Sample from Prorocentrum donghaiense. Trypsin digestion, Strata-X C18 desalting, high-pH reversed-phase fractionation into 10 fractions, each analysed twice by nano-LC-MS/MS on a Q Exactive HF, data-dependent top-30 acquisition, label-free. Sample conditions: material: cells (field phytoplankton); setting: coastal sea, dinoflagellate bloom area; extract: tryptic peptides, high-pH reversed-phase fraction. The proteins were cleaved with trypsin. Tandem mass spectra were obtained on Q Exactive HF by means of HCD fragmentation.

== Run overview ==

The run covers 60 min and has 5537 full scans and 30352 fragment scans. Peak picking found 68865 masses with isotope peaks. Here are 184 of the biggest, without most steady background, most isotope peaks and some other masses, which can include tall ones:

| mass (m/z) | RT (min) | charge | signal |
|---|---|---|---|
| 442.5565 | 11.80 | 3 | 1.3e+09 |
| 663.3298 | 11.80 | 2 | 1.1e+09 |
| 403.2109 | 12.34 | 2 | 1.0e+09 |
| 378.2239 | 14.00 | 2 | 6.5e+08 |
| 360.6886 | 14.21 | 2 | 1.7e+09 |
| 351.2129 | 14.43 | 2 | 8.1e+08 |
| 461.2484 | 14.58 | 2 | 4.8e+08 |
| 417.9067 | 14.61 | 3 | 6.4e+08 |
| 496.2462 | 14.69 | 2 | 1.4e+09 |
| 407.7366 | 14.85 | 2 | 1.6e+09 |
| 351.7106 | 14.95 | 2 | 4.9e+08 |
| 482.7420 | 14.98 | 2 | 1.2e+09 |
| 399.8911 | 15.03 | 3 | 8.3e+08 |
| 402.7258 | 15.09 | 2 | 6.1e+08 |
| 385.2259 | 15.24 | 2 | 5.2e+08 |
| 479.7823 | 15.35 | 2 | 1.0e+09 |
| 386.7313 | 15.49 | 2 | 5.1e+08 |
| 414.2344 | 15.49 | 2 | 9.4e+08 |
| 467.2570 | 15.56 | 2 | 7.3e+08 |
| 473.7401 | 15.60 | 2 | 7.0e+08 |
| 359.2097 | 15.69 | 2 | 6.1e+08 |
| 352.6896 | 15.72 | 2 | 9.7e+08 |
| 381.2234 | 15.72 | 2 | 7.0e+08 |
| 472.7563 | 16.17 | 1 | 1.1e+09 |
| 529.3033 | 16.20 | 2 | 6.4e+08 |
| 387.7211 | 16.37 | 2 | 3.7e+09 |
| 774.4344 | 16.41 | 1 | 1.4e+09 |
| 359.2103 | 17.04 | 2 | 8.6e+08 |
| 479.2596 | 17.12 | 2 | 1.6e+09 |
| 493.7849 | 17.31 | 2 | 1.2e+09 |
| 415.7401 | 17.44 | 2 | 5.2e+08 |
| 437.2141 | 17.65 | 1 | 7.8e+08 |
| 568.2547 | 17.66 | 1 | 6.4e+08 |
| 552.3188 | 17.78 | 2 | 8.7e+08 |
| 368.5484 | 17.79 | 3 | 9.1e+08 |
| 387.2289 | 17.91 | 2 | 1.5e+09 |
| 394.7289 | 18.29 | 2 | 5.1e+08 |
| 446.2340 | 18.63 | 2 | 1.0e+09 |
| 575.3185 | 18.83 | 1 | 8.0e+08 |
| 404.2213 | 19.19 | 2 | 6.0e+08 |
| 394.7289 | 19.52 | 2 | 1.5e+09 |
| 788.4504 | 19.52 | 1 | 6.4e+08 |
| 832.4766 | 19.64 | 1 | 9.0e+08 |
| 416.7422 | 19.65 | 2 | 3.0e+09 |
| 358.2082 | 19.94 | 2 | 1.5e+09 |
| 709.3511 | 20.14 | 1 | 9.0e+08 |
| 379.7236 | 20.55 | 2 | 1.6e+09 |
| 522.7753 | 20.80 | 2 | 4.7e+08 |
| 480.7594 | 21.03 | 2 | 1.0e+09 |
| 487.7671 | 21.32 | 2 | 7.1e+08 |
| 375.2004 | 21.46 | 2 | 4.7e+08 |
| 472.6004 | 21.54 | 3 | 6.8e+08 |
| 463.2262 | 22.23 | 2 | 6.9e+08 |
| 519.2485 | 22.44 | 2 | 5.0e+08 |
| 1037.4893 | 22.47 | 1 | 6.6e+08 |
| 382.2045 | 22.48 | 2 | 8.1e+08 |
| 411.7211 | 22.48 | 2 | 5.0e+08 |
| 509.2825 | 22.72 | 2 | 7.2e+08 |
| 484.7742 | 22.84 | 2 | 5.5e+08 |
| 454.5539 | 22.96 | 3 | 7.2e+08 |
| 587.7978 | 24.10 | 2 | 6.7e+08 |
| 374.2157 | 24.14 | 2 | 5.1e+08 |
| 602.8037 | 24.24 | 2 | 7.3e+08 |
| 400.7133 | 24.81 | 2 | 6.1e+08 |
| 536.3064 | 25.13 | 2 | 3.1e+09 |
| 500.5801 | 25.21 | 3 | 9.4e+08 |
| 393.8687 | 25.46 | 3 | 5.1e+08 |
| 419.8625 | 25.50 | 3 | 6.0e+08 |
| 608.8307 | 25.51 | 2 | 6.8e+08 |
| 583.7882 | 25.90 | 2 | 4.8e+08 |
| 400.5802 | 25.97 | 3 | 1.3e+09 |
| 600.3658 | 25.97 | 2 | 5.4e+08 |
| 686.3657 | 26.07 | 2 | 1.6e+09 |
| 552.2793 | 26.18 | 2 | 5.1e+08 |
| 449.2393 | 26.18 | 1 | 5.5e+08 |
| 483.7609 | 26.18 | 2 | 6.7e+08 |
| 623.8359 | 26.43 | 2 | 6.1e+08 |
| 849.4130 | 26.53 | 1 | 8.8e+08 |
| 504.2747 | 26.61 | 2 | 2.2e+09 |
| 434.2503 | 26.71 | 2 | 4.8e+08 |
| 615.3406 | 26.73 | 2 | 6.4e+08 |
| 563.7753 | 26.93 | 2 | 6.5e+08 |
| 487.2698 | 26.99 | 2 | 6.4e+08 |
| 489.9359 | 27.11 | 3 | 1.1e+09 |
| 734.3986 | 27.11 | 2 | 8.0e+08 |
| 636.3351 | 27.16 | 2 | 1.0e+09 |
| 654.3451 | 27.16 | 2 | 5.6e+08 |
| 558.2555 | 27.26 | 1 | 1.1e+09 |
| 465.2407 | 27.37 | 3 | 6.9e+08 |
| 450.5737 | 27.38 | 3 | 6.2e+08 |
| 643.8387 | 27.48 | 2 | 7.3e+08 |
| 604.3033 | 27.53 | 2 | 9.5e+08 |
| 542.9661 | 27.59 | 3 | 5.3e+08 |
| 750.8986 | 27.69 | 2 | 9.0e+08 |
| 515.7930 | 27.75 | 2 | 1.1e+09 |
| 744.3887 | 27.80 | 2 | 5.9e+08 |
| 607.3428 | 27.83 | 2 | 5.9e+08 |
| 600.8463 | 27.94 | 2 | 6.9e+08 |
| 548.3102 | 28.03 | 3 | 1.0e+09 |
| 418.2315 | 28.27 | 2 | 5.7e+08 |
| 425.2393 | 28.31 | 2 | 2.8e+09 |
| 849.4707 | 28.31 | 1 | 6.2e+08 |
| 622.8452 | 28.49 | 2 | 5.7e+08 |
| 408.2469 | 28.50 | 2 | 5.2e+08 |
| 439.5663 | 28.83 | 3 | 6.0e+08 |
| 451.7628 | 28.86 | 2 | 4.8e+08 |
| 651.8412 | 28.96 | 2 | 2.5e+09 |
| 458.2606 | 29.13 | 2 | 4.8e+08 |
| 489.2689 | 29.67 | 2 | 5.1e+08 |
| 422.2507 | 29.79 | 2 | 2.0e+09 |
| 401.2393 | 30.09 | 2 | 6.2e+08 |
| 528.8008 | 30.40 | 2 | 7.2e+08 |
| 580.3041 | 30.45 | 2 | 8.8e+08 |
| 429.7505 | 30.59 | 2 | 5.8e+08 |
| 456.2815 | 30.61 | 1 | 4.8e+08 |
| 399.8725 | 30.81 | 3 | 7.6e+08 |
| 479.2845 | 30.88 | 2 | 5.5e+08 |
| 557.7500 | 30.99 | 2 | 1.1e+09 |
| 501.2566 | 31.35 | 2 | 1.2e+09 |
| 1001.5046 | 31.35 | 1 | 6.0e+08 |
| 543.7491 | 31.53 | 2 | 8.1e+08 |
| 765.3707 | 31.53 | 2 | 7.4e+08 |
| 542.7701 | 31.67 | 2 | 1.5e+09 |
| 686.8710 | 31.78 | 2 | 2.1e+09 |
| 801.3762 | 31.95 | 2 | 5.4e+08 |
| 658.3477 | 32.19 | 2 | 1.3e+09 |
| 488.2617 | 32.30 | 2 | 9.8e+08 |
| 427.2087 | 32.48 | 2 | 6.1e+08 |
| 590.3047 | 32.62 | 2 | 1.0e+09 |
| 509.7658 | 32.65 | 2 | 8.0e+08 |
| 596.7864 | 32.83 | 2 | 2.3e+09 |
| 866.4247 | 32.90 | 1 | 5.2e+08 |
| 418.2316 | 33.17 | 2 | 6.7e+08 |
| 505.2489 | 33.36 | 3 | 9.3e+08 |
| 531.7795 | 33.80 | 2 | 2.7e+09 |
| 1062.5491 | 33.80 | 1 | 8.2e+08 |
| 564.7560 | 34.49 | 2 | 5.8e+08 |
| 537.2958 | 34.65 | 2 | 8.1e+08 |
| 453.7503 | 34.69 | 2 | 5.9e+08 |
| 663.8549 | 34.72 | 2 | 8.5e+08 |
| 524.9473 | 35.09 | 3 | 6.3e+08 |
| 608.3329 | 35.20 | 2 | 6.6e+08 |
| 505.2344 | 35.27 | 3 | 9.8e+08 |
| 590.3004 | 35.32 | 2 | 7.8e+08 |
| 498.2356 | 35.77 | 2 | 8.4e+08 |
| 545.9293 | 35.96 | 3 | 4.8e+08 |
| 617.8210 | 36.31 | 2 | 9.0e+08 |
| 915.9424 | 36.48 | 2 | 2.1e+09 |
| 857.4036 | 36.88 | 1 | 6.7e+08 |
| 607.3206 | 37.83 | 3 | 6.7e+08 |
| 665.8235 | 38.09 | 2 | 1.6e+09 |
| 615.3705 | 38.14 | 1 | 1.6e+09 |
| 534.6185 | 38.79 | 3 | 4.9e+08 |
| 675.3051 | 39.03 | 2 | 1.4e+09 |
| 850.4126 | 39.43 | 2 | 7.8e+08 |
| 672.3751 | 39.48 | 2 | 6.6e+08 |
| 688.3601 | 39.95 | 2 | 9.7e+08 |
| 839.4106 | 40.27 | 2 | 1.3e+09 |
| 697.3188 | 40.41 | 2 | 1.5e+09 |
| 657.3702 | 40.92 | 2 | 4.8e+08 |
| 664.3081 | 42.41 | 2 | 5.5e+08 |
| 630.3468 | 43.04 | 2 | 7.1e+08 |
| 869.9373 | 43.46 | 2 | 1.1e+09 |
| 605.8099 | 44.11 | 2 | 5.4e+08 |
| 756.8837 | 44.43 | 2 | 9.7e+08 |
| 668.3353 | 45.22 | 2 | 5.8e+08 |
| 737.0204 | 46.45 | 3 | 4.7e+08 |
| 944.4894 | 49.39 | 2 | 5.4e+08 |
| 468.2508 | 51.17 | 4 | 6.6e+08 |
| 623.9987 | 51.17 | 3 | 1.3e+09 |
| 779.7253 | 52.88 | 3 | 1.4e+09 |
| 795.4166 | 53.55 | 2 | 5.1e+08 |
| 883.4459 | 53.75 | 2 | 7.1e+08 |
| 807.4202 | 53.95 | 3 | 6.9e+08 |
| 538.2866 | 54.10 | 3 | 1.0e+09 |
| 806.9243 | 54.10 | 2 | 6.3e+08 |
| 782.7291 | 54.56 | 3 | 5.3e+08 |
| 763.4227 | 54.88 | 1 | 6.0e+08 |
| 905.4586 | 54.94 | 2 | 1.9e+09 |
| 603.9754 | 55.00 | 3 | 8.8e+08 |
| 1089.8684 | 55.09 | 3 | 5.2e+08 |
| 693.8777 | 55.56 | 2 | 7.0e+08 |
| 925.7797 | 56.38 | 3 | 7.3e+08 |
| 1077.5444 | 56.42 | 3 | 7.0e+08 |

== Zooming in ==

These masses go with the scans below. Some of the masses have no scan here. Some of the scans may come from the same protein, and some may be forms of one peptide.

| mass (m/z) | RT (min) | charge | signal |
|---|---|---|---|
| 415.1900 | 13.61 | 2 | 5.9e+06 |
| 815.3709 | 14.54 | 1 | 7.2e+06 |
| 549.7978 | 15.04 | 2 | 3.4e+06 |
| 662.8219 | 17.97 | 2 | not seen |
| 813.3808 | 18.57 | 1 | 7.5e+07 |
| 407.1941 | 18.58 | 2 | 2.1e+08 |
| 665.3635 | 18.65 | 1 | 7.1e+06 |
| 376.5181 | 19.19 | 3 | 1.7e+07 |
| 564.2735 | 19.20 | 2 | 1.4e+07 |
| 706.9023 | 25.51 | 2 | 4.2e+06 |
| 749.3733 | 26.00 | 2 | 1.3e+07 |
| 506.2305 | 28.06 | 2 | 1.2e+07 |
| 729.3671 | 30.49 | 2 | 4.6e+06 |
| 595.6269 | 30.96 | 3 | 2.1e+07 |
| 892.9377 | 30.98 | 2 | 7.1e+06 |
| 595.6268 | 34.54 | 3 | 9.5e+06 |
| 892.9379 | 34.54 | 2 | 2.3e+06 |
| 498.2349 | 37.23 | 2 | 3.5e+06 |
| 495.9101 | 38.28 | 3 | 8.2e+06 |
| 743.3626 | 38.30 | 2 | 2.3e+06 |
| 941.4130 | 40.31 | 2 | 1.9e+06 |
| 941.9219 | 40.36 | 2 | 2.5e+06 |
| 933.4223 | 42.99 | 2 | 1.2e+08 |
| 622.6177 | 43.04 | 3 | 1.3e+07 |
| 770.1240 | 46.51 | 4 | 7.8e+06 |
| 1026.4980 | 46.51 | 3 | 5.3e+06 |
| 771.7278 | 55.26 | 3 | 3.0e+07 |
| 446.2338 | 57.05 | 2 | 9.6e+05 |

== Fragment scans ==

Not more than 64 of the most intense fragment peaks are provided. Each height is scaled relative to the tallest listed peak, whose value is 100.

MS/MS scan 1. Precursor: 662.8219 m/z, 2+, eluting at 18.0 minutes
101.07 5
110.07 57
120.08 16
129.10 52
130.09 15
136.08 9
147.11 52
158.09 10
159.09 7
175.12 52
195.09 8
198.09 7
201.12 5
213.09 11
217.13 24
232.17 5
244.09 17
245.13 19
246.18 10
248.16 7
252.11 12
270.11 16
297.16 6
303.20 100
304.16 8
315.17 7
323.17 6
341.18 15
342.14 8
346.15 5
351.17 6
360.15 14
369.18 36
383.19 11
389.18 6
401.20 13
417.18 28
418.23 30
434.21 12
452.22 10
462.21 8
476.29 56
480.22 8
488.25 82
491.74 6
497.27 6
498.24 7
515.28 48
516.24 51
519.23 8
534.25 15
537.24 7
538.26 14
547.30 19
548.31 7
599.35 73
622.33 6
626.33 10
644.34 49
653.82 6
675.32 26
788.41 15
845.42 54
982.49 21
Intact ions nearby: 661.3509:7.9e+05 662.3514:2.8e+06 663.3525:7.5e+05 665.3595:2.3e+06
Annotation:
110.07: H immonium
120.08: F immonium
158.09: y1-NH3
175.12: y1
244.09: b3
304.16: y2
452.22: a5
462.21: b5-H2O
480.22: b5
491.74: y8^2+
519.23: b6-H2O
537.24: b6
538.26: y4
653.82: parent-H2O^2+
675.32: y5
788.41: y6
845.42: y7
982.49: y8
Assignment: EGGVHGLHSFER
Conf.: 99%

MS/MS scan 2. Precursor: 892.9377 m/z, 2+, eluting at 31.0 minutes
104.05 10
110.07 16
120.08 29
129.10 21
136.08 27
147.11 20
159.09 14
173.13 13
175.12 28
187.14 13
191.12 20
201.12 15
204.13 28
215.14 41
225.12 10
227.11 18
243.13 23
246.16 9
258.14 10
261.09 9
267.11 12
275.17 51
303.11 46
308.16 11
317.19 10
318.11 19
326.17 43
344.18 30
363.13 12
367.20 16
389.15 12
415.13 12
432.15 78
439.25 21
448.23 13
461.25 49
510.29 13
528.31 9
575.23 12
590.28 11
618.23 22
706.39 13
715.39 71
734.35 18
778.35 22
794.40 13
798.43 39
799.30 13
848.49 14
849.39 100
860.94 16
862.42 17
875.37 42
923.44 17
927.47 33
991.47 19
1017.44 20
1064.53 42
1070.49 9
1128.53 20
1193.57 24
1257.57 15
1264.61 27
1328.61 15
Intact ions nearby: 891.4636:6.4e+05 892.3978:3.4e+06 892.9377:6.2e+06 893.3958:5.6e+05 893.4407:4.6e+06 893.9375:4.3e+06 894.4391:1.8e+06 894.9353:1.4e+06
Annotation:
104.05: M immonium
110.07: H immonium
175.12: y1
215.14: a2
225.12: b2-H2O
243.13: b2
246.16: y2
317.19: y3
326.17: b3-H2O
344.18: b3
439.25: b4-H2O
448.23: y4
510.29: b5-H2O
715.39: y7
794.40: b7
798.43: y8-CH4SO
860.94: parent-CH4SO^2+
862.42: y8
923.44: b8
927.47: y9-CH4SO
991.47: y9
1064.53: y10-CH4SO
1070.49: b9
1128.53: y10
1193.57: y11-CH4SO
1257.57: y11
1264.61: y12-CH4SO
1328.61: y12
Assignment: ELTLAEHEM(+15.99)PGLMAAR
Conf.: 99%

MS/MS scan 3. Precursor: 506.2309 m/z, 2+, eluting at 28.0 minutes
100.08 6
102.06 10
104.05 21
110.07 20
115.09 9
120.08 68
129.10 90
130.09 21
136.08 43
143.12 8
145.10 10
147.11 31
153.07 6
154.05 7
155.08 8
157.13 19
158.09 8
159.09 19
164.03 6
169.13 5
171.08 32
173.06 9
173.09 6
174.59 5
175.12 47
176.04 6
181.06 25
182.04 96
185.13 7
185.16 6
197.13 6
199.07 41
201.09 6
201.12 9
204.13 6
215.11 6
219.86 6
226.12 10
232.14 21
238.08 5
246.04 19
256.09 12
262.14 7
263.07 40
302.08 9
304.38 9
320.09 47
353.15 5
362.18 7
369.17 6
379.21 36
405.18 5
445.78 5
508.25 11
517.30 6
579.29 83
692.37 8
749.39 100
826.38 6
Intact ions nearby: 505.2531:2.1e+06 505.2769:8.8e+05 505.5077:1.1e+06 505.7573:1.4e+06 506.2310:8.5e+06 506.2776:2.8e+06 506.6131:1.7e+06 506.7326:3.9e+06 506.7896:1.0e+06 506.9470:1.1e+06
Annotation:
102.06: E immonium
104.05: M immonium
120.08: F immonium
157.13: int(LA-CO)
158.09: y1-NH3
173.09: int(AE-CO)
175.12: y1
185.13: int(LA)
199.07: b2-CH4SO
201.09: int(AE)
215.11: y2-NH3
232.14: y2
256.09: b3-CH4SO
263.07: b2
302.08: b3-H2O
320.09: b3
362.18: y3-NH3
379.21: y3
405.18: int(AEFG)
508.25: y4
579.29: y5
692.37: y6
749.39: y7
Assignment: DM(+15.99)GLAEFGR
Conf.: 99%

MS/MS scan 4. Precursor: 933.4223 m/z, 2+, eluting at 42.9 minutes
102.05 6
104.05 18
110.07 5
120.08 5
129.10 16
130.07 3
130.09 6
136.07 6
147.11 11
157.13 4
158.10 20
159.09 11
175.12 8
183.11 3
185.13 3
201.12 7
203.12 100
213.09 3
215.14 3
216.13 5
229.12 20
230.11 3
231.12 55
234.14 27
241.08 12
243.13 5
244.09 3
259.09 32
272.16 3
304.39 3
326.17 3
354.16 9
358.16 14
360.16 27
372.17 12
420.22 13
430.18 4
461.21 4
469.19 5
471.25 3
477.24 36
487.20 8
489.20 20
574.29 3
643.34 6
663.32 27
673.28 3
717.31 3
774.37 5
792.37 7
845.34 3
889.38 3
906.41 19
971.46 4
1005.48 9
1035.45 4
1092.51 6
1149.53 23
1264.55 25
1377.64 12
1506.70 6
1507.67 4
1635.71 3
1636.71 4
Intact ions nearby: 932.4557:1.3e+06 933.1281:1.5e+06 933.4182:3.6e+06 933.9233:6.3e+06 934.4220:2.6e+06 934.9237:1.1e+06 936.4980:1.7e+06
Annotation:
102.05: E immonium
104.05: M immonium
129.10: y1-H2O
130.09: y1-NH3
147.11: y1
159.09: W immonium
201.12: int(VE-CO)
203.12: a2
215.14: int(EL-CO)
216.13: y2-H2O
229.12: int(VE)
231.12: b2
234.14: y2
241.08: int(EE-H2O)
243.13: int(EL)
244.09: int(NE)
259.09: int(EE)
354.16: int(EEL-H2O)
358.16: int(VEE)
360.16: b3
372.17: int(EEL)
420.22: y3
461.21: a4
471.25: int(VEEL)
477.24: y4
487.20: int(EELD)
489.20: b4
663.32: y5
717.31: b6
792.37: y6
889.38: y7-NH3
906.41: y7
1005.48: y8
1092.51: y9
1149.53: y10
1264.55: y11
1377.64: y12
Assignment: MVEELDGSVNEWGWSK
Conf.: 99%

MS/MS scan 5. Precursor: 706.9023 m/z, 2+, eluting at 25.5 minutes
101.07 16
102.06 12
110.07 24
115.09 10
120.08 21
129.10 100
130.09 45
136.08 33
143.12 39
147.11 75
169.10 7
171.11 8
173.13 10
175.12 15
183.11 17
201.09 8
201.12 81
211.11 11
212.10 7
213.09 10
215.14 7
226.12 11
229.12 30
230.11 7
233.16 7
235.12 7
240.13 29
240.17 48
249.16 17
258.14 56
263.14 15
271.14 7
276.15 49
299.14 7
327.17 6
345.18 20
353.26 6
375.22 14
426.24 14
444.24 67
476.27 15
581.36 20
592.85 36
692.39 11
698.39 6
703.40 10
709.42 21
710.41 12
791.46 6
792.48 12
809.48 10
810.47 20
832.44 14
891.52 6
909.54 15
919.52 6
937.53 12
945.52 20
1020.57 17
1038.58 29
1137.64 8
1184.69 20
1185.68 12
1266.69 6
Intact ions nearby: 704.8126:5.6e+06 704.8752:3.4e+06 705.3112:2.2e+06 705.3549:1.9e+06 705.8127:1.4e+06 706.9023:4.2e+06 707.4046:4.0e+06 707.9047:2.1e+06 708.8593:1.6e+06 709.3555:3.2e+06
Annotation: no ion series assigned
Assignment: unassigned

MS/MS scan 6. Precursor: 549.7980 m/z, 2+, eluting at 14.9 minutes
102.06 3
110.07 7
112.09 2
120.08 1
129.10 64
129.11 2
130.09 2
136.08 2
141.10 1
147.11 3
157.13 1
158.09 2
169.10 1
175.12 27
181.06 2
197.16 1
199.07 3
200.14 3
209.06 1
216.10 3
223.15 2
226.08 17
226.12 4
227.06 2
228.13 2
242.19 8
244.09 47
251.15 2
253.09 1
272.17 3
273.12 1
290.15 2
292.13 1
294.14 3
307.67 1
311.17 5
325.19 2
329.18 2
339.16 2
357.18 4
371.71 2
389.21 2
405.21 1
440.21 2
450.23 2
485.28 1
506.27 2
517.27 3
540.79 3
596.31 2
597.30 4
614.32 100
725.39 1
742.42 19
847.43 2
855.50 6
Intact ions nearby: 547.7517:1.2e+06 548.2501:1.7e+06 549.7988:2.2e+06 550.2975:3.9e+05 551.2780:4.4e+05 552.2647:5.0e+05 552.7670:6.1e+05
Annotation:
102.06: a1
112.09: R-NH3 immonium
158.09: y1-NH3
175.12: y1
200.14: int(NI-CO)
216.10: a2
226.08: b2-H2O
226.12: int(PQ)
227.06: b2-NH3
228.13: int(NI)
242.19: int(IK)
244.09: b2
273.12: y2-NH3
290.15: y2
307.67: y5^2+
325.19: int(PQV)
329.18: a3
339.16: b3-H2O
357.18: b3
371.71: y6^2+
389.21: y3
440.21: int(PQVD)
517.27: y4
540.79: parent-H2O^2+
596.31: y5-H2O
597.30: y5-NH3
614.32: y5
725.39: y6-NH3
742.42: y6
855.50: y7
Assignment: ENIKPQVDR
Conf.: 99%

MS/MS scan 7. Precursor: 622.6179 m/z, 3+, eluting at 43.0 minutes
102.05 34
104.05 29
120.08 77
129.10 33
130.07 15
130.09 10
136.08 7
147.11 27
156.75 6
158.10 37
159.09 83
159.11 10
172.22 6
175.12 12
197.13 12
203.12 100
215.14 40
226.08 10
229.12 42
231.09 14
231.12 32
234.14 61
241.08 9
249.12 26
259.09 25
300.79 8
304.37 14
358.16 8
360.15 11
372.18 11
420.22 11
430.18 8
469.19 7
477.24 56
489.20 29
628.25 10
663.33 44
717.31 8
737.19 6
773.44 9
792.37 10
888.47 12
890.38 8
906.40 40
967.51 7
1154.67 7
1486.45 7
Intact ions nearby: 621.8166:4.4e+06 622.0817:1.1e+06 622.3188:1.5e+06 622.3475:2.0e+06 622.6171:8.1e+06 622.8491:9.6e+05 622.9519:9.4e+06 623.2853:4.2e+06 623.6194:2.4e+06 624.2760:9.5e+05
The same neutral mass as scan 4, in a different charge state and at about the same time. The peaks in common include that scan's b6, y1, y2, y3, y4, y5, y6 and y7.
Annotation:
102.05: E immonium
104.05: M immonium
129.10: y1-H2O
130.09: y1-NH3
147.11: y1
159.09: W immonium
203.12: a2
229.12: int(VE)
231.12: b2
234.14: y2
241.08: int(EE-H2O)
259.09: int(EE)
358.16: int(VEE)
360.15: b3
372.18: int(EEL)
420.22: y3
477.24: y4
489.20: b4
663.33: y5
717.31: b6
792.37: y6
906.40: y7
Assignment: MVEELDGSVNEWGWSK
Conf.: 99%

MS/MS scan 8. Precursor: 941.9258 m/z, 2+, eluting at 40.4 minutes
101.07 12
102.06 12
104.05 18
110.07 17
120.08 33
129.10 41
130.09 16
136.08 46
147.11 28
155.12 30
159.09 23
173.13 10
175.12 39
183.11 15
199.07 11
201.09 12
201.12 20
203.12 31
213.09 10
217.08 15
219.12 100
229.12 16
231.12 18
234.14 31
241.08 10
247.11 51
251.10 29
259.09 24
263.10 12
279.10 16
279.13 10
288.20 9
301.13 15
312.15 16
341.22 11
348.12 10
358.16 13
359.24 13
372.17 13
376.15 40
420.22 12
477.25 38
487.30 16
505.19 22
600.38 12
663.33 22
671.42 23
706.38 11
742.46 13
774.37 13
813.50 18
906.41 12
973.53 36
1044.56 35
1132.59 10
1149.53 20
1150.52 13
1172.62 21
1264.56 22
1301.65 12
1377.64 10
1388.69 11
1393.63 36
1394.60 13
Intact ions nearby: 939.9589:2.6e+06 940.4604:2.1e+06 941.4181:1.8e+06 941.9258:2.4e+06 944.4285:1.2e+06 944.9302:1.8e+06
Annotation:
102.06: E immonium
104.05: M immonium
129.10: y1-H2O
130.09: y1-NH3
147.11: y1
159.09: W immonium
183.11: b2-CH4SO
219.12: a2
234.14: y2
247.11: b2
312.15: b3-CH4SO
372.17: int(EEL)
376.15: b3
420.22: y3
477.25: y4
505.19: b4
663.33: y5
906.41: y7
1149.53: y10
1264.56: y11
1377.64: y12
Assignment: M(+15.99)VEELDGSVNEWGWSK selected as M+1
Conf.: 99%

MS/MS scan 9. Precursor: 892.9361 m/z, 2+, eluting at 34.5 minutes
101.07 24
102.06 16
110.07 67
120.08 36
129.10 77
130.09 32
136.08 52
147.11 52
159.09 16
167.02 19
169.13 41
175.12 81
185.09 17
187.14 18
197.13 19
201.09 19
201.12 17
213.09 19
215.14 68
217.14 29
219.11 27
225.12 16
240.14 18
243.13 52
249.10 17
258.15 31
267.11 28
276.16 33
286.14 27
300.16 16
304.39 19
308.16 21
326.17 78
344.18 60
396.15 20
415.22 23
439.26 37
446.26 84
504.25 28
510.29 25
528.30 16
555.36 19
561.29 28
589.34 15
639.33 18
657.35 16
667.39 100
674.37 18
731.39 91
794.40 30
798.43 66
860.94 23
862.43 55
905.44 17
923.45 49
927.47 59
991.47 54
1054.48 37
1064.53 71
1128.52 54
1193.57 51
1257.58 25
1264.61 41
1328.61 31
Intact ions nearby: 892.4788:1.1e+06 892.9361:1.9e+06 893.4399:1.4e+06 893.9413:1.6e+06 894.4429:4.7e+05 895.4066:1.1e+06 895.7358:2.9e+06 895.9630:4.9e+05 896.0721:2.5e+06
The same precursor as scan 2, but 3 min later. A modification may sit on another residue here, which would move the fragments between the two sites. Recurring here: scan 2's b7, b8, y1, y8, y9, y10, y11 and y12.
Annotation:
102.06: a1
110.07: H immonium
175.12: y1
201.09: int(AE)
215.14: a2
225.12: b2-H2O
243.13: b2
249.10: int(EH-H2O)
267.11: int(EH)
326.17: b3-H2O
344.18: b3
396.15: int(EHE)
415.22: int(TLAE)
439.26: b4-H2O
510.29: b5-H2O
528.30: b5
639.33: b6-H2O
657.35: b6
667.39: y7-CH4SO
731.39: y7
794.40: b7
798.43: y8-CH4SO
860.94: parent-CH4SO^2+
862.43: y8
905.44: b8-H2O
923.45: b8
927.47: y9-CH4SO
991.47: y9
1054.48: b9
1064.53: y10-CH4SO
1128.52: y10
1193.57: y11-CH4SO
1257.58: y11
1264.61: y12-CH4SO
1328.61: y12
Assignment: ELTLAEHEMPGLM(+15.99)AAR
Conf.: 95%

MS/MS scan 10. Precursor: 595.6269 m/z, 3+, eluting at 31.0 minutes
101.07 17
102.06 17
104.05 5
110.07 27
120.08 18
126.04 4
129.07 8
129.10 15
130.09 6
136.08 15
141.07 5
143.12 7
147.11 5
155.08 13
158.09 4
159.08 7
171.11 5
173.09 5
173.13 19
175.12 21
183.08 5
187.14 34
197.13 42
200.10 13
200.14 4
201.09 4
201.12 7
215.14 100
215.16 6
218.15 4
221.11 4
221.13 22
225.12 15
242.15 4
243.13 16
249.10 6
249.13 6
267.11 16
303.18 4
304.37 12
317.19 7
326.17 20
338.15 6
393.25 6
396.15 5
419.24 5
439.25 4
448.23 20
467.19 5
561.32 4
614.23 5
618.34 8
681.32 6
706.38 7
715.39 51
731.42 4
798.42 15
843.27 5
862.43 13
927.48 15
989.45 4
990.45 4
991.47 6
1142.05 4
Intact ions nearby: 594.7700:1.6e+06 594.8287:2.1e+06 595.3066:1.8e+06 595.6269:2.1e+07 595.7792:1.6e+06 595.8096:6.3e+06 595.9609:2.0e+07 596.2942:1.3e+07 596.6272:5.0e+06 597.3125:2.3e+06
Same neutral mass as scan 9, at another charge, but 3 min earlier. A modification may sit on another residue here, which would move the fragments between the two sites. Recurring here: that scan's b2, y1, y8 and y9.
Annotation:
102.06: a1
104.05: M immonium
110.07: H immonium
143.12: int(GL-CO)
155.08: int(PG)
158.09: y1-NH3
171.11: int(GL)
173.09: int(AE-CO)
175.12: y1
183.08: int(AE-H2O)
201.09: int(AE)
215.14: a2
225.12: b2-H2O
243.13: b2
249.10: int(EH-H2O)
267.11: int(EH)
317.19: y3
326.17: b3-H2O
338.15: int(AEH)
396.15: int(EHE)
439.25: b4-H2O
448.23: y4
467.19: int(AEHE)
561.32: y5
618.34: y6
715.39: y7
862.43: y8
927.48: y9-CH4SO
991.47: y9
Assignment: ELTLAEHEM(+15.99)PGLMAAR
Conf.: 99%

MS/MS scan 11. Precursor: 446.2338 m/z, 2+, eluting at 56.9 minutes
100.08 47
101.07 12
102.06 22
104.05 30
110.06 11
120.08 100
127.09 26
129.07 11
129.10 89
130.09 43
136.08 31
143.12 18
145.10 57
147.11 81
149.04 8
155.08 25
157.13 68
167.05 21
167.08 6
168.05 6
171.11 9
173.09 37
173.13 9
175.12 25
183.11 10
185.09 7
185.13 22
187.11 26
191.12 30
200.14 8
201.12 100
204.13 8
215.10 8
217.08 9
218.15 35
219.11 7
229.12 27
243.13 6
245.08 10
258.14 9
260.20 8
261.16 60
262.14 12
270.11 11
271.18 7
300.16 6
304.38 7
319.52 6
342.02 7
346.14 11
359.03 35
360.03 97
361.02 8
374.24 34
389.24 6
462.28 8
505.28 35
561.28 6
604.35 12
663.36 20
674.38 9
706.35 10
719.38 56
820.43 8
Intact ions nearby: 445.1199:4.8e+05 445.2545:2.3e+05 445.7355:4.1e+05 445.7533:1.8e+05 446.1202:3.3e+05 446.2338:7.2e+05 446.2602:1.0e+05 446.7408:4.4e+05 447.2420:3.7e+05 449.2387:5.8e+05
Annotation:
104.05: M immonium
129.10: y1-H2O
130.09: y1-NH3
145.10: a2
147.11: y1
155.08: b2-H2O
173.09: b2
187.11: y2-NH3
204.13: y2
261.16: y3
270.11: b3-H2O
346.14: int(DVM)
374.24: y4
505.28: y5
604.35: y6
719.38: y7
820.43: y8
Assignment: ATDVMIGGK
Conf.: 99%

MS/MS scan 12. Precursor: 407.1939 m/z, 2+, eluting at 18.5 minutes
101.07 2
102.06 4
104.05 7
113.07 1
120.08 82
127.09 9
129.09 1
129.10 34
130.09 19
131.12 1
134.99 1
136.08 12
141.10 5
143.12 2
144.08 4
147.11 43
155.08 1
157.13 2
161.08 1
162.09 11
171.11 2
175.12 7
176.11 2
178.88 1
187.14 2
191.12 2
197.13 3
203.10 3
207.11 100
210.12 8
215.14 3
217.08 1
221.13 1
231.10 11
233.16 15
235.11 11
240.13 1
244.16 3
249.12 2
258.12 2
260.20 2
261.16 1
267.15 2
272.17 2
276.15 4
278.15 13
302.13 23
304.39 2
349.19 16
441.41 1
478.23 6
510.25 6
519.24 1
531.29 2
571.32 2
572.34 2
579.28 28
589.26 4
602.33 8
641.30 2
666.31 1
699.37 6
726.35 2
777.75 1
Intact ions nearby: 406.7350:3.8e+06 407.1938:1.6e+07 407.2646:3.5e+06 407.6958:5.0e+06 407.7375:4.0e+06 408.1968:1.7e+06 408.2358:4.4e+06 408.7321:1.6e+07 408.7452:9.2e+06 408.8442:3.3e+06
Annotation:
102.06: E immonium
104.05: M immonium
120.08: F immonium
129.10: y1-H2O
130.09: y1-NH3
147.11: y1
203.10: int(TE-CO)
207.11: a2
221.13: int(FT-CO)
231.10: int(TE)
235.11: b2
249.12: int(FT)
278.15: y2
302.13: int(TEA)
349.19: y3
478.23: y4
579.28: y5
726.35: y6
Assignment: SFTEAMK
Conf.: 99%

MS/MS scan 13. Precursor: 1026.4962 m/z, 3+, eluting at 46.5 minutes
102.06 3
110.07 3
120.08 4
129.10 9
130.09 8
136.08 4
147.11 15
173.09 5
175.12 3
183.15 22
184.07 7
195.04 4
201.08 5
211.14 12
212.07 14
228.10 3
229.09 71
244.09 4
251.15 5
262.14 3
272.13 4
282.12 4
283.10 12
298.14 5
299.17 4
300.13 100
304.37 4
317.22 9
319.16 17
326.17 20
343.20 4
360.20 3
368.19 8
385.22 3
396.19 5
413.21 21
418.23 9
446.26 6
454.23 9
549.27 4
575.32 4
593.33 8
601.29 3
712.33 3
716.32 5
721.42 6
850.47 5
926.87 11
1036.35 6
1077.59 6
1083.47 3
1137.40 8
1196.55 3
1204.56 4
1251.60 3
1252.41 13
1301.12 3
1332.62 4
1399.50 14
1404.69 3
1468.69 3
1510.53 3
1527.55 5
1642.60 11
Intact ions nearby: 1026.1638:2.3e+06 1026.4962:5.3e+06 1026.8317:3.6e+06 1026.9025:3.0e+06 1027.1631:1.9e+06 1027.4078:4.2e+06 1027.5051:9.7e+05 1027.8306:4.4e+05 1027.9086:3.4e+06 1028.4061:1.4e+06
Annotation:
102.06: E immonium
110.07: H immonium
120.08: F immonium
129.10: y1-H2O
130.09: y1-NH3
147.11: y1
212.07: b2-NH3
229.09: b2
244.09: int(EN)
272.13: a3
282.12: b3-H2O
283.10: b3-NH3
299.17: int(NAI)
300.13: b3
317.22: y3
385.22: a4
396.19: b4-NH3
413.21: b4
446.26: y4
575.32: y5-H2O
593.33: y5
721.42: y6
850.47: y7
1077.59: y9
Assignment: NNAIVGNIGHFDN(+0.98)EIEMENLEKFEGIK selected as M+2
Conf.: 50%
Not ruled out: NNAIVGN(+0.98)IGHFDNEIEMENLEKFEGIK selected as M+2 (30%)

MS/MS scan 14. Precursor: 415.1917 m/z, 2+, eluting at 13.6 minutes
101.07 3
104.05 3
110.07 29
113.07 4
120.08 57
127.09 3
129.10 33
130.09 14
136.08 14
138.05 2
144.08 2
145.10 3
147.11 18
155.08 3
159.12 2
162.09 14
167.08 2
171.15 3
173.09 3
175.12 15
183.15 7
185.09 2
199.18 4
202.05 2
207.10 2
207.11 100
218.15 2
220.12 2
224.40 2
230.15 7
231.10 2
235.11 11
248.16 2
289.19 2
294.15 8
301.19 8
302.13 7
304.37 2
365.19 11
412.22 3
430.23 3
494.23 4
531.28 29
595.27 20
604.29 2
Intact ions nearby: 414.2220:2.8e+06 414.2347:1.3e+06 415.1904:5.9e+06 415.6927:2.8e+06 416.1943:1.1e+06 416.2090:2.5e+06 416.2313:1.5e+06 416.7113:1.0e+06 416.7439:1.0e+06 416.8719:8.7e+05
Compared with scan 12, this peptide measures about 16.00 Da heavier. The peaks in common include scan 12's b2 and y1. Shifted by that mass: scan 12's y2 to 294.15, y3 to 365.19, y4 to 494.23, y5 to 595.27.
Annotation:
104.05: M immonium
120.08: F immonium
129.10: y1-H2O
130.09: y1-NH3
147.11: y1
207.11: a2
230.15: y2-CH4SO
231.10: int(TE)
235.11: b2
294.15: y2
301.19: y3-CH4SO
302.13: int(TEA)
365.19: y3
430.23: y4-CH4SO
494.23: y4
531.28: y5-CH4SO
595.27: y5
Assignment: SFTEAM(+15.99)K
Conf.: 98%

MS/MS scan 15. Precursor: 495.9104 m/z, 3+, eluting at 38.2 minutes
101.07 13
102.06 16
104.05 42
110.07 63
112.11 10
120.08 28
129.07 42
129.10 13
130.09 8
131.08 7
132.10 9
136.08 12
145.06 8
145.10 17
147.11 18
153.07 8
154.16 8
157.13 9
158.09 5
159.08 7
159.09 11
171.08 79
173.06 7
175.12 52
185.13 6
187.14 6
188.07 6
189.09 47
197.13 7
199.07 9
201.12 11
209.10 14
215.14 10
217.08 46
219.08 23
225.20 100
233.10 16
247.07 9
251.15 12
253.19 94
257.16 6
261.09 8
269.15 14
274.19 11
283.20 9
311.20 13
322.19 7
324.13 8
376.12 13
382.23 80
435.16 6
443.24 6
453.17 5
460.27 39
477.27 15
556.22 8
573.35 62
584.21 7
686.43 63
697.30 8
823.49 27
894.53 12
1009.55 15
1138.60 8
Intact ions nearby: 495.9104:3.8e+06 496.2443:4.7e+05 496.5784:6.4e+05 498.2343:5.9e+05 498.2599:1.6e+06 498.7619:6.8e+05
Annotation:
102.06: E immonium
104.05: M immonium
110.07: H immonium
158.09: y1-NH3
159.09: W immonium
175.12: y1
189.09: a2
199.07: b2-H2O
217.08: b2
257.16: y2-NH3
274.19: y2
322.19: int(AHL)
324.13: int(DAH)
376.12: int(DME)
443.24: y3-NH3
453.17: int(EDAH)
460.27: y3
573.35: y4
686.43: y5
823.49: y6
894.53: y7
1009.55: y8
1138.60: y9
Assignment: TDMEDAHLIWVR
Conf.: 99%

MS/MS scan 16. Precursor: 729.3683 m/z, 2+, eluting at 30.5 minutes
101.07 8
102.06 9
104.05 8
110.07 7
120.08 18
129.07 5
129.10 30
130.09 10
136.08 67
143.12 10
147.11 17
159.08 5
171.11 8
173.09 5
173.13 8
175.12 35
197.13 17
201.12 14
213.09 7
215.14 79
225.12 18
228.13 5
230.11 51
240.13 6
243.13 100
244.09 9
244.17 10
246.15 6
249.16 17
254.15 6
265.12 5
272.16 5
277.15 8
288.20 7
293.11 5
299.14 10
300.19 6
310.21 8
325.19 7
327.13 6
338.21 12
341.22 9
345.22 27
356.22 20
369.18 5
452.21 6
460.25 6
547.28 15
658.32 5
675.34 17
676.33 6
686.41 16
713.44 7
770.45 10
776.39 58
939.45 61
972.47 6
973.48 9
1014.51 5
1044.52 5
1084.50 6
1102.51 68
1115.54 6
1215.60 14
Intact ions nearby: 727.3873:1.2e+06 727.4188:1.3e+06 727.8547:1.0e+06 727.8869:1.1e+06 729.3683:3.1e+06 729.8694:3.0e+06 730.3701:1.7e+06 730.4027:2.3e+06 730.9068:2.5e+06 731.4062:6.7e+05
Annotation:
101.07: Q immonium
102.06: a1
136.08: Y immonium
143.12: int(VA-CO)
171.11: int(VA)
175.12: y1
215.14: a2
225.12: b2-H2O
230.11: int(TQ)
243.13: b2
246.15: y2
249.16: int(IY-CO)
265.12: int(YT)
277.15: int(IY)
299.14: int(YY-CO)
327.13: int(YY)
338.21: b3-H2O
345.22: y3
356.22: b3
460.25: y4
547.28: y5
658.32: y6-NH3
675.34: y6
776.39: y7
939.45: y8
1084.50: y9-H2O
1102.51: y9
1215.60: y10
Assignment: ELIYYTQSDVAR
Conf.: 99%

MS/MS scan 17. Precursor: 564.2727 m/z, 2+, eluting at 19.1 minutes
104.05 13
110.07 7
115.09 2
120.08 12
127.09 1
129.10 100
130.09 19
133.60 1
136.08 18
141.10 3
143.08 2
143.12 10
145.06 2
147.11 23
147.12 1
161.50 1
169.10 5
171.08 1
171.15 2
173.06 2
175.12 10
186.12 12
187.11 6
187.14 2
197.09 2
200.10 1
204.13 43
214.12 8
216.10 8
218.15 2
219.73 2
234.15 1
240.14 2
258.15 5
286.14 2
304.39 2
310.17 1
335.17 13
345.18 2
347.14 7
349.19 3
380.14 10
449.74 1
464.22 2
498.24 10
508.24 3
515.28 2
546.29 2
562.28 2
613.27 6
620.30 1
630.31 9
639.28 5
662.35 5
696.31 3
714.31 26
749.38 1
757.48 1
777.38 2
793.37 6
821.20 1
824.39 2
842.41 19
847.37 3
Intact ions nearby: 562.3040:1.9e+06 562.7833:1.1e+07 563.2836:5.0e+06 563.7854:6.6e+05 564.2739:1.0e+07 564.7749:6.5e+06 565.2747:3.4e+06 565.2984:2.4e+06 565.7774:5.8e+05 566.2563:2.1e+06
Annotation:
104.05: M immonium
129.10: y1-H2O
130.09: y1-NH3
136.08: Y immonium
145.06: a2
147.11: y1
173.06: b2
186.12: y2-H2O
187.11: y2-NH3
204.13: y2
258.15: b5^2+
286.14: b3
335.17: y3
345.18: int(KTD)
380.14: int(TDY)
498.24: y4
508.24: int(KTDY)
515.28: b5
630.31: b6
696.31: y6-H2O
714.31: y6
793.37: b7
824.39: y7-H2O
842.41: y7
Assignment: DGIKTDYMGK
Conf.: 99%

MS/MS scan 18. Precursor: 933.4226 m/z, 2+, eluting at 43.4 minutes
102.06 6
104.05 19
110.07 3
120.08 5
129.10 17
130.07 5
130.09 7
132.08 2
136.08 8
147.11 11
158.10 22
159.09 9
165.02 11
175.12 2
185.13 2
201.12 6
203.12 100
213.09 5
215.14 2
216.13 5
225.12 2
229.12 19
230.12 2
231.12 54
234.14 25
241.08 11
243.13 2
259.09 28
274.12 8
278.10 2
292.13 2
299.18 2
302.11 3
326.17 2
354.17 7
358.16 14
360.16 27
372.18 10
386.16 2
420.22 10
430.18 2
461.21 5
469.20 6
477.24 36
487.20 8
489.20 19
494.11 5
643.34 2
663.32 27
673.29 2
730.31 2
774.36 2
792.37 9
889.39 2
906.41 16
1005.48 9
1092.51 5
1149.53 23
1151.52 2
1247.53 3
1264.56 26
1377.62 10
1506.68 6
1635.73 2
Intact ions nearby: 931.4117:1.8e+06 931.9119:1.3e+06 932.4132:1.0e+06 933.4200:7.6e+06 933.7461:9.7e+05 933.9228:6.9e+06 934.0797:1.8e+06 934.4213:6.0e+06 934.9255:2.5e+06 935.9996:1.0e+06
Same precursor as scan 4. Shared peaks include that scan's y4, y5, y6, y7, y8, y9, y10 and y11.
Annotation:
102.06: E immonium
104.05: M immonium
129.10: y1-H2O
130.09: y1-NH3
147.11: y1
159.09: W immonium
201.12: int(VE-CO)
203.12: a2
215.14: int(EL-CO)
216.13: y2-H2O
225.12: int(EL-H2O)
229.12: int(VE)
231.12: b2
234.14: y2
241.08: int(EE-H2O)
243.13: int(EL)
259.09: int(EE)
274.12: int(WS)
354.17: int(EEL-H2O)
358.16: int(VEE)
360.16: b3
372.18: int(EEL)
420.22: y3
461.21: a4
477.24: y4
487.20: int(EELD)
489.20: b4
663.32: y5
774.36: y6-H2O
792.37: y6
889.39: y7-NH3
906.41: y7
1005.48: y8
1092.51: y9
1149.53: y10
1247.53: y11-NH3
1264.56: y11
1506.68: y13
1635.73: y14
Assignment: MVEELDGSVNEWGWSK
Conf.: 99%

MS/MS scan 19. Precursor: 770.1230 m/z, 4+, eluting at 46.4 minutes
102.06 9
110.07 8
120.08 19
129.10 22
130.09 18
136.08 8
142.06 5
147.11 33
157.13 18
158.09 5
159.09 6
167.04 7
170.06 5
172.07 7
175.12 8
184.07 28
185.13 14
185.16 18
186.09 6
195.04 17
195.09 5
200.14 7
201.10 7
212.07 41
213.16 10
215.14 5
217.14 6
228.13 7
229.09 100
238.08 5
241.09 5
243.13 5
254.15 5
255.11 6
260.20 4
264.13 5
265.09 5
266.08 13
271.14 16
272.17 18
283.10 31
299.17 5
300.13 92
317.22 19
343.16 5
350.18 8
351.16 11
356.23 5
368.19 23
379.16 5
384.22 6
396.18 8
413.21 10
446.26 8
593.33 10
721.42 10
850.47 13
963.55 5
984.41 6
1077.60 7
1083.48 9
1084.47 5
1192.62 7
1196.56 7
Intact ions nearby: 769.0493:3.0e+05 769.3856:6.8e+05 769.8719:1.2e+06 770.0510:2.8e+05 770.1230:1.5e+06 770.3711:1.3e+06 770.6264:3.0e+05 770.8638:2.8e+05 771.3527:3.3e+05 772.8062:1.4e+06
Annotation:
102.06: E immonium
110.07: H immonium
120.08: F immonium
129.10: y1-H2O
130.09: y1-NH3
147.11: y1
157.13: int(AI-CO)
158.09: int(NA-CO)
185.13: int(AI)
185.16: int(IV-CO)
186.09: int(NA)
195.09: int(GH)
200.14: int(NL-CO)
201.10: a2
212.07: b2-NH3
213.16: int(IV)
215.14: int(EI-CO)
228.13: int(NL)
229.09: b2
243.13: int(EI)
260.20: y2
283.10: b3-NH3
299.17: int(NAI)
300.13: b3
317.22: y3
343.16: int(GN(+0.98)IG)
396.18: b4-NH3
413.21: b4
446.26: y4
593.33: y5
721.42: y6
850.47: y7
963.55: y8
1077.60: y9
Assignment: NNAIVGN(+0.98)IGHFDNEIEMENLEKFEGIK selected as M+2
Conf.: 50%
Not ruled out: NNAIVGNIGHFDN(+0.98)EIEMENLEKFEGIK selected as M+2 (30%); NNAIVGNIGHFDNEIEMENLEKFEGIK selected as M+3 (5%)
The extra dalton could be deamidation or an isotope peak.

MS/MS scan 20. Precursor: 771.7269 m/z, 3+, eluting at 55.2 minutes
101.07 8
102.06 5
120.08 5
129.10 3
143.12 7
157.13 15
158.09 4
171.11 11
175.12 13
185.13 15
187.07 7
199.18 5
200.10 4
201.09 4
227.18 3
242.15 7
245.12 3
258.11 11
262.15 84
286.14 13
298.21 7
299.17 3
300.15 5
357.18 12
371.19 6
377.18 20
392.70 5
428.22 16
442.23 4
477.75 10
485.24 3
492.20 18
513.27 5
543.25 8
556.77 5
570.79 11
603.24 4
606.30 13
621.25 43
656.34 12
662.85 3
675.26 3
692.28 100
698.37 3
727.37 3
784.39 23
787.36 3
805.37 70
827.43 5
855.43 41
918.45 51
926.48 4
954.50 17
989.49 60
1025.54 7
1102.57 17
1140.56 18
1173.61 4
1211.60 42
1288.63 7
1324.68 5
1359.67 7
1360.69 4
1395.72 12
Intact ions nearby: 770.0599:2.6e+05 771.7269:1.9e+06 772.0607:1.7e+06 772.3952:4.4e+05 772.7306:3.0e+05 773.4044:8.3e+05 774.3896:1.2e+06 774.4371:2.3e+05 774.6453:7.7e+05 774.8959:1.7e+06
Annotation:
101.07: a1
102.06: E immonium
158.09: y1-NH3
175.12: y1
242.15: b2
245.12: y2-NH3
258.11: int(ADA)
262.15: y2
299.17: int(LQG)
300.15: int(GEL)
477.75: b8^2+
513.27: b9^2+
570.79: b10^2+
606.30: b11^2+
926.48: b16^2+
954.50: b8
1025.54: b9
1102.57: y9
1140.56: b10
1173.61: y10
1211.60: b11
1288.63: y11
1359.67: y12
Assignment: QLQGELERADAE(+14.02)RVELEASR
Conf.: 15%
Not ruled out: QLQGELERADAERVE(+14.02)LEASR (15%); QLQGELERADAER(+14.02)VELEASR (10%)
The fragments leave the site open.

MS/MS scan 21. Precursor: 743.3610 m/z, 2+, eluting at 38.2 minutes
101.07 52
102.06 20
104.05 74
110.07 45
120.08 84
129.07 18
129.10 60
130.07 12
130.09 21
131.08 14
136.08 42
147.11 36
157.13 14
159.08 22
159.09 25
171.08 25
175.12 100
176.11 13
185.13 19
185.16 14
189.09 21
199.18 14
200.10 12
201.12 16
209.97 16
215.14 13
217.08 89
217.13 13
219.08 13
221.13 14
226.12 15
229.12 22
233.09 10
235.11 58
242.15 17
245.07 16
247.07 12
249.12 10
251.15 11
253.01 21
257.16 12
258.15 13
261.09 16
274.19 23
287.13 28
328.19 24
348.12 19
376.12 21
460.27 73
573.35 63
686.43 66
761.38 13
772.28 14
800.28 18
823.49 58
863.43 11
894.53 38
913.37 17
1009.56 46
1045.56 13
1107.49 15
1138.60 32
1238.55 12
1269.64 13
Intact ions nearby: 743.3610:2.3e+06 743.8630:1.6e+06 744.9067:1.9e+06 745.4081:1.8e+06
Same neutral mass as scan 15, at another charge and at about the same time. Shared peaks include that scan's y2, y3, y4, y5, y6, y7, y8 and y9.
Annotation:
102.06: E immonium
104.05: M immonium
110.07: H immonium
159.09: W immonium
175.12: y1
189.09: a2
217.08: b2
219.08: int(DM-CO)
233.09: int(ME-CO)
245.07: int(ED)
247.07: int(DM)
251.15: int(HL)
257.16: y2-NH3
261.09: int(ME)
274.19: y2
348.12: b3
376.12: int(DME)
460.27: y3
573.35: y4
686.43: y5
800.28: b7
823.49: y6
894.53: y7
913.37: b8
1009.56: y8
1138.60: y9
1269.64: y10
Assignment: TDMEDAHLIWVR
Conf.: 99%

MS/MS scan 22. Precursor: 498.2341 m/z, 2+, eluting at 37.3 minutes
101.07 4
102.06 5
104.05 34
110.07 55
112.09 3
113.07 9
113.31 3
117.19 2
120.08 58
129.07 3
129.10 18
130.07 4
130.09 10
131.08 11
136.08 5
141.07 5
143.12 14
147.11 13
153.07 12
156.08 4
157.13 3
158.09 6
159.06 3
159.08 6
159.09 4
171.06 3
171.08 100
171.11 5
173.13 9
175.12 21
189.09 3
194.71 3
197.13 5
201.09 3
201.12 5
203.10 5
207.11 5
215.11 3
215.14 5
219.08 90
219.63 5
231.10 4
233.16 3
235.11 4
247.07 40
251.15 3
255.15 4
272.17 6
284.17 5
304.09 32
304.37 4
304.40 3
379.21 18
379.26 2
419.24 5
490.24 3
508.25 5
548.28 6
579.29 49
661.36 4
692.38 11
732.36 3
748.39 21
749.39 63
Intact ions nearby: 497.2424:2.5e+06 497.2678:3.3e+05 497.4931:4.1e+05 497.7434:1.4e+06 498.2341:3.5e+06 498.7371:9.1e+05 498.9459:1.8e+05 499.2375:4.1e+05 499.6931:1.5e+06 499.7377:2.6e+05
Compared with scan 3, this peptide measures about 15.99 Da lighter. Recurring here: scan 3's y1, y3, y4, y5, y6 and y7. Moved by the same mass: that scan's b2 to 247.07, b3 to 304.09.
Annotation:
102.06: E immonium
104.05: M immonium
112.09: R-NH3 immonium
120.08: F immonium
143.12: int(GL-CO)
158.09: y1-NH3
171.11: int(GL)
175.12: y1
201.09: int(AE)
215.11: y2-NH3
219.08: a2
247.07: b2
304.09: b3
379.21: y3
490.24: y4-H2O
508.25: y4
579.29: y5
692.38: y6
732.36: y7-NH3
749.39: y7
Assignment: DMGLAEFGR
Conf.: 99%

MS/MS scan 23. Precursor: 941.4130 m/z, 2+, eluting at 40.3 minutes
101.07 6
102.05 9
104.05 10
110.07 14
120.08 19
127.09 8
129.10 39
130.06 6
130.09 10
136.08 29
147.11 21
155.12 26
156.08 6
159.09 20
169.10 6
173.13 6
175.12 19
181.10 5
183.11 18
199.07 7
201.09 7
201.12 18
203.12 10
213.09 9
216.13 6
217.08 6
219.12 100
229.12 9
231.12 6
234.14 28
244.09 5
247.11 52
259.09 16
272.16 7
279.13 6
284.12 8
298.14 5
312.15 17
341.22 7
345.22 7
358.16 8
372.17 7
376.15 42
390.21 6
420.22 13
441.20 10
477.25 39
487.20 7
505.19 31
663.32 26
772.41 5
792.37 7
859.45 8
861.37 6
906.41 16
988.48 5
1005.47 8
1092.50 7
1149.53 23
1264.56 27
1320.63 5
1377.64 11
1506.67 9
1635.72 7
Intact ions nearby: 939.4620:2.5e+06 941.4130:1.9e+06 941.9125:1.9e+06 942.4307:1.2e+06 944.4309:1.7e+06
Against scan 7, this peptide measures about 15.98 Da heavier. Shared peaks include that scan's y1, y2, y3, y4, y5, y6 and y7. Shifted by that mass: scan 7's b4 to 505.19.
Annotation:
102.05: E immonium
104.05: M immonium
129.10: y1-H2O
130.09: y1-NH3
147.11: y1
159.09: W immonium
183.11: b2-CH4SO
201.12: int(VE-CO)
216.13: y2-H2O
219.12: a2
229.12: int(VE)
234.14: y2
244.09: int(NE)
247.11: b2
259.09: int(EE)
312.15: b3-CH4SO
358.16: int(VEE)
372.17: int(EEL)
376.15: b3
420.22: y3
441.20: b4-CH4SO
477.25: y4
487.20: int(NEWG)
505.19: b4
663.32: y5
792.37: y6
906.41: y7
1005.47: y8
1092.50: y9
1149.53: y10
1264.56: y11
1377.64: y12
1506.67: y13
1635.72: y14
Assignment: M(+15.99)VEELDGSVNEWGWSK
Conf.: 90%

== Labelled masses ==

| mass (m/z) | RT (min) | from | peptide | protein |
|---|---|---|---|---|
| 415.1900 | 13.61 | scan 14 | SFTEAM(+15.99)K | phosphopyruvate hydratase (A0ABN9PW94) |
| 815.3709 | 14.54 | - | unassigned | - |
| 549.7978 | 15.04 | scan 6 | ENIKPQVDR | Adenosylhomocysteinase (A0ABN9Q852) |
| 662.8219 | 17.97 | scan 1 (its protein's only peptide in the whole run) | EGGVHGLHSFER | CBS domain-containing protein (A0ABN9WBI3) (rests on one peptide) |
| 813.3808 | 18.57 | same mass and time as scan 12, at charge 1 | SFTEAMK | phosphopyruvate hydratase (A0ABN9PW94) |
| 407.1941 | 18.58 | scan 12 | SFTEAMK | phosphopyruvate hydratase (A0ABN9PW94) |
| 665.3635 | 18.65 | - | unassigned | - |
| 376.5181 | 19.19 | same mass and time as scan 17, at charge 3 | DGIKTDYMGK | phosphopyruvate hydratase (A0ABN9PW94) |
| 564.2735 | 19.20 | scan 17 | DGIKTDYMGK | phosphopyruvate hydratase (A0ABN9PW94) |
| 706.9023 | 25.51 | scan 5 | unassigned | - |
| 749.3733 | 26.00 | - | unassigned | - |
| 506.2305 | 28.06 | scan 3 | DM(+15.99)GLAEFGR | Adenosylhomocysteinase (A0ABN9Q852) |
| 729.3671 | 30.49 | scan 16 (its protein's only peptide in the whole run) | ELIYYTQSDVAR | Uncharacterized protein (A0ABN9RPS4) (rests on one peptide) |
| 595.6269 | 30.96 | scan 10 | ELTLAEHEM(+15.99)PGLMAAR | Adenosylhomocysteinase (A0ABN9Q852) |
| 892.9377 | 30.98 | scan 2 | ELTLAEHEM(+15.99)PGLMAAR | Adenosylhomocysteinase (A0ABN9Q852) |
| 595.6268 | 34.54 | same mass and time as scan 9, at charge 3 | ELTLAEHEMPGLM(+15.99)AAR | Adenosylhomocysteinase (A0ABN9Q852) |
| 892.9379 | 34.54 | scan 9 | ELTLAEHEMPGLM(+15.99)AAR | Adenosylhomocysteinase (A0ABN9Q852) |
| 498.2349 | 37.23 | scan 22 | DMGLAEFGR | Adenosylhomocysteinase (A0ABN9Q852) |
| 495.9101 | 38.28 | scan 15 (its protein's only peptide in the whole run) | TDMEDAHLIWVR | PPM-type phosphatase domain-containing protein (A0ABN9VP38) (rests on one peptide) |
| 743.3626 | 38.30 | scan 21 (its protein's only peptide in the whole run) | TDMEDAHLIWVR | PPM-type phosphatase domain-containing protein (A0ABN9VP38) (rests on one peptide) |
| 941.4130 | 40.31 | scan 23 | M(+15.99)VEELDGSVNEWGWSK | phosphopyruvate hydratase (A0ABN9PW94) |
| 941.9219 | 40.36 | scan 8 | M(+15.99)VEELDGSVNEWGWSK selected as M+1 | phosphopyruvate hydratase (A0ABN9PW94) |
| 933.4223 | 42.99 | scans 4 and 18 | MVEELDGSVNEWGWSK | phosphopyruvate hydratase (A0ABN9PW94) |
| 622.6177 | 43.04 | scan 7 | MVEELDGSVNEWGWSK | phosphopyruvate hydratase (A0ABN9PW94) |
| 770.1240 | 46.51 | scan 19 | NNAIVGN(+0.98)IGHFDNEIEMENLEKFEGIK selected as M+2 (uncertain) | a variant or close relative of Adenosylhomocysteinase (A0ABN9Q852) |
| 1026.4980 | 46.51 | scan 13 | NNAIVGNIGHFDN(+0.98)EIEMENLEKFEGIK selected as M+2 (uncertain) | a variant or close relative of Adenosylhomocysteinase (A0ABN9Q852) |
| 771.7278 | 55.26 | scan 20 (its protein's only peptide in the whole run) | QLQGELERADAE(+14.02)RVELEASR (only a guess) | Calmodulin (A0ABN9TII8), if the peptide is right (rests on one peptide) |
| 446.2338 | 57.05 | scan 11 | ATDVMIGGK | Adenosylhomocysteinase (A0ABN9Q852) |

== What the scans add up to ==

- Scans 2, 3, 6, 9, 10, 11, 13, 19 and 22: 5 peptides of Adenosylhomocysteinase (PCOR1329_LOCUS9639, A0ABN9Q852, Prorocentrum cordatum) or of its close relatives.
- Scans 4, 7, 8, 12, 14, 17, 18 and 23: 3 peptides of phosphopyruvate hydratase (PCOR1329_LOCUS6598, A0ABN9PW94, Prorocentrum cordatum). These scans cover residues 51-60, 92-107 and 183-189 of its 449 residues.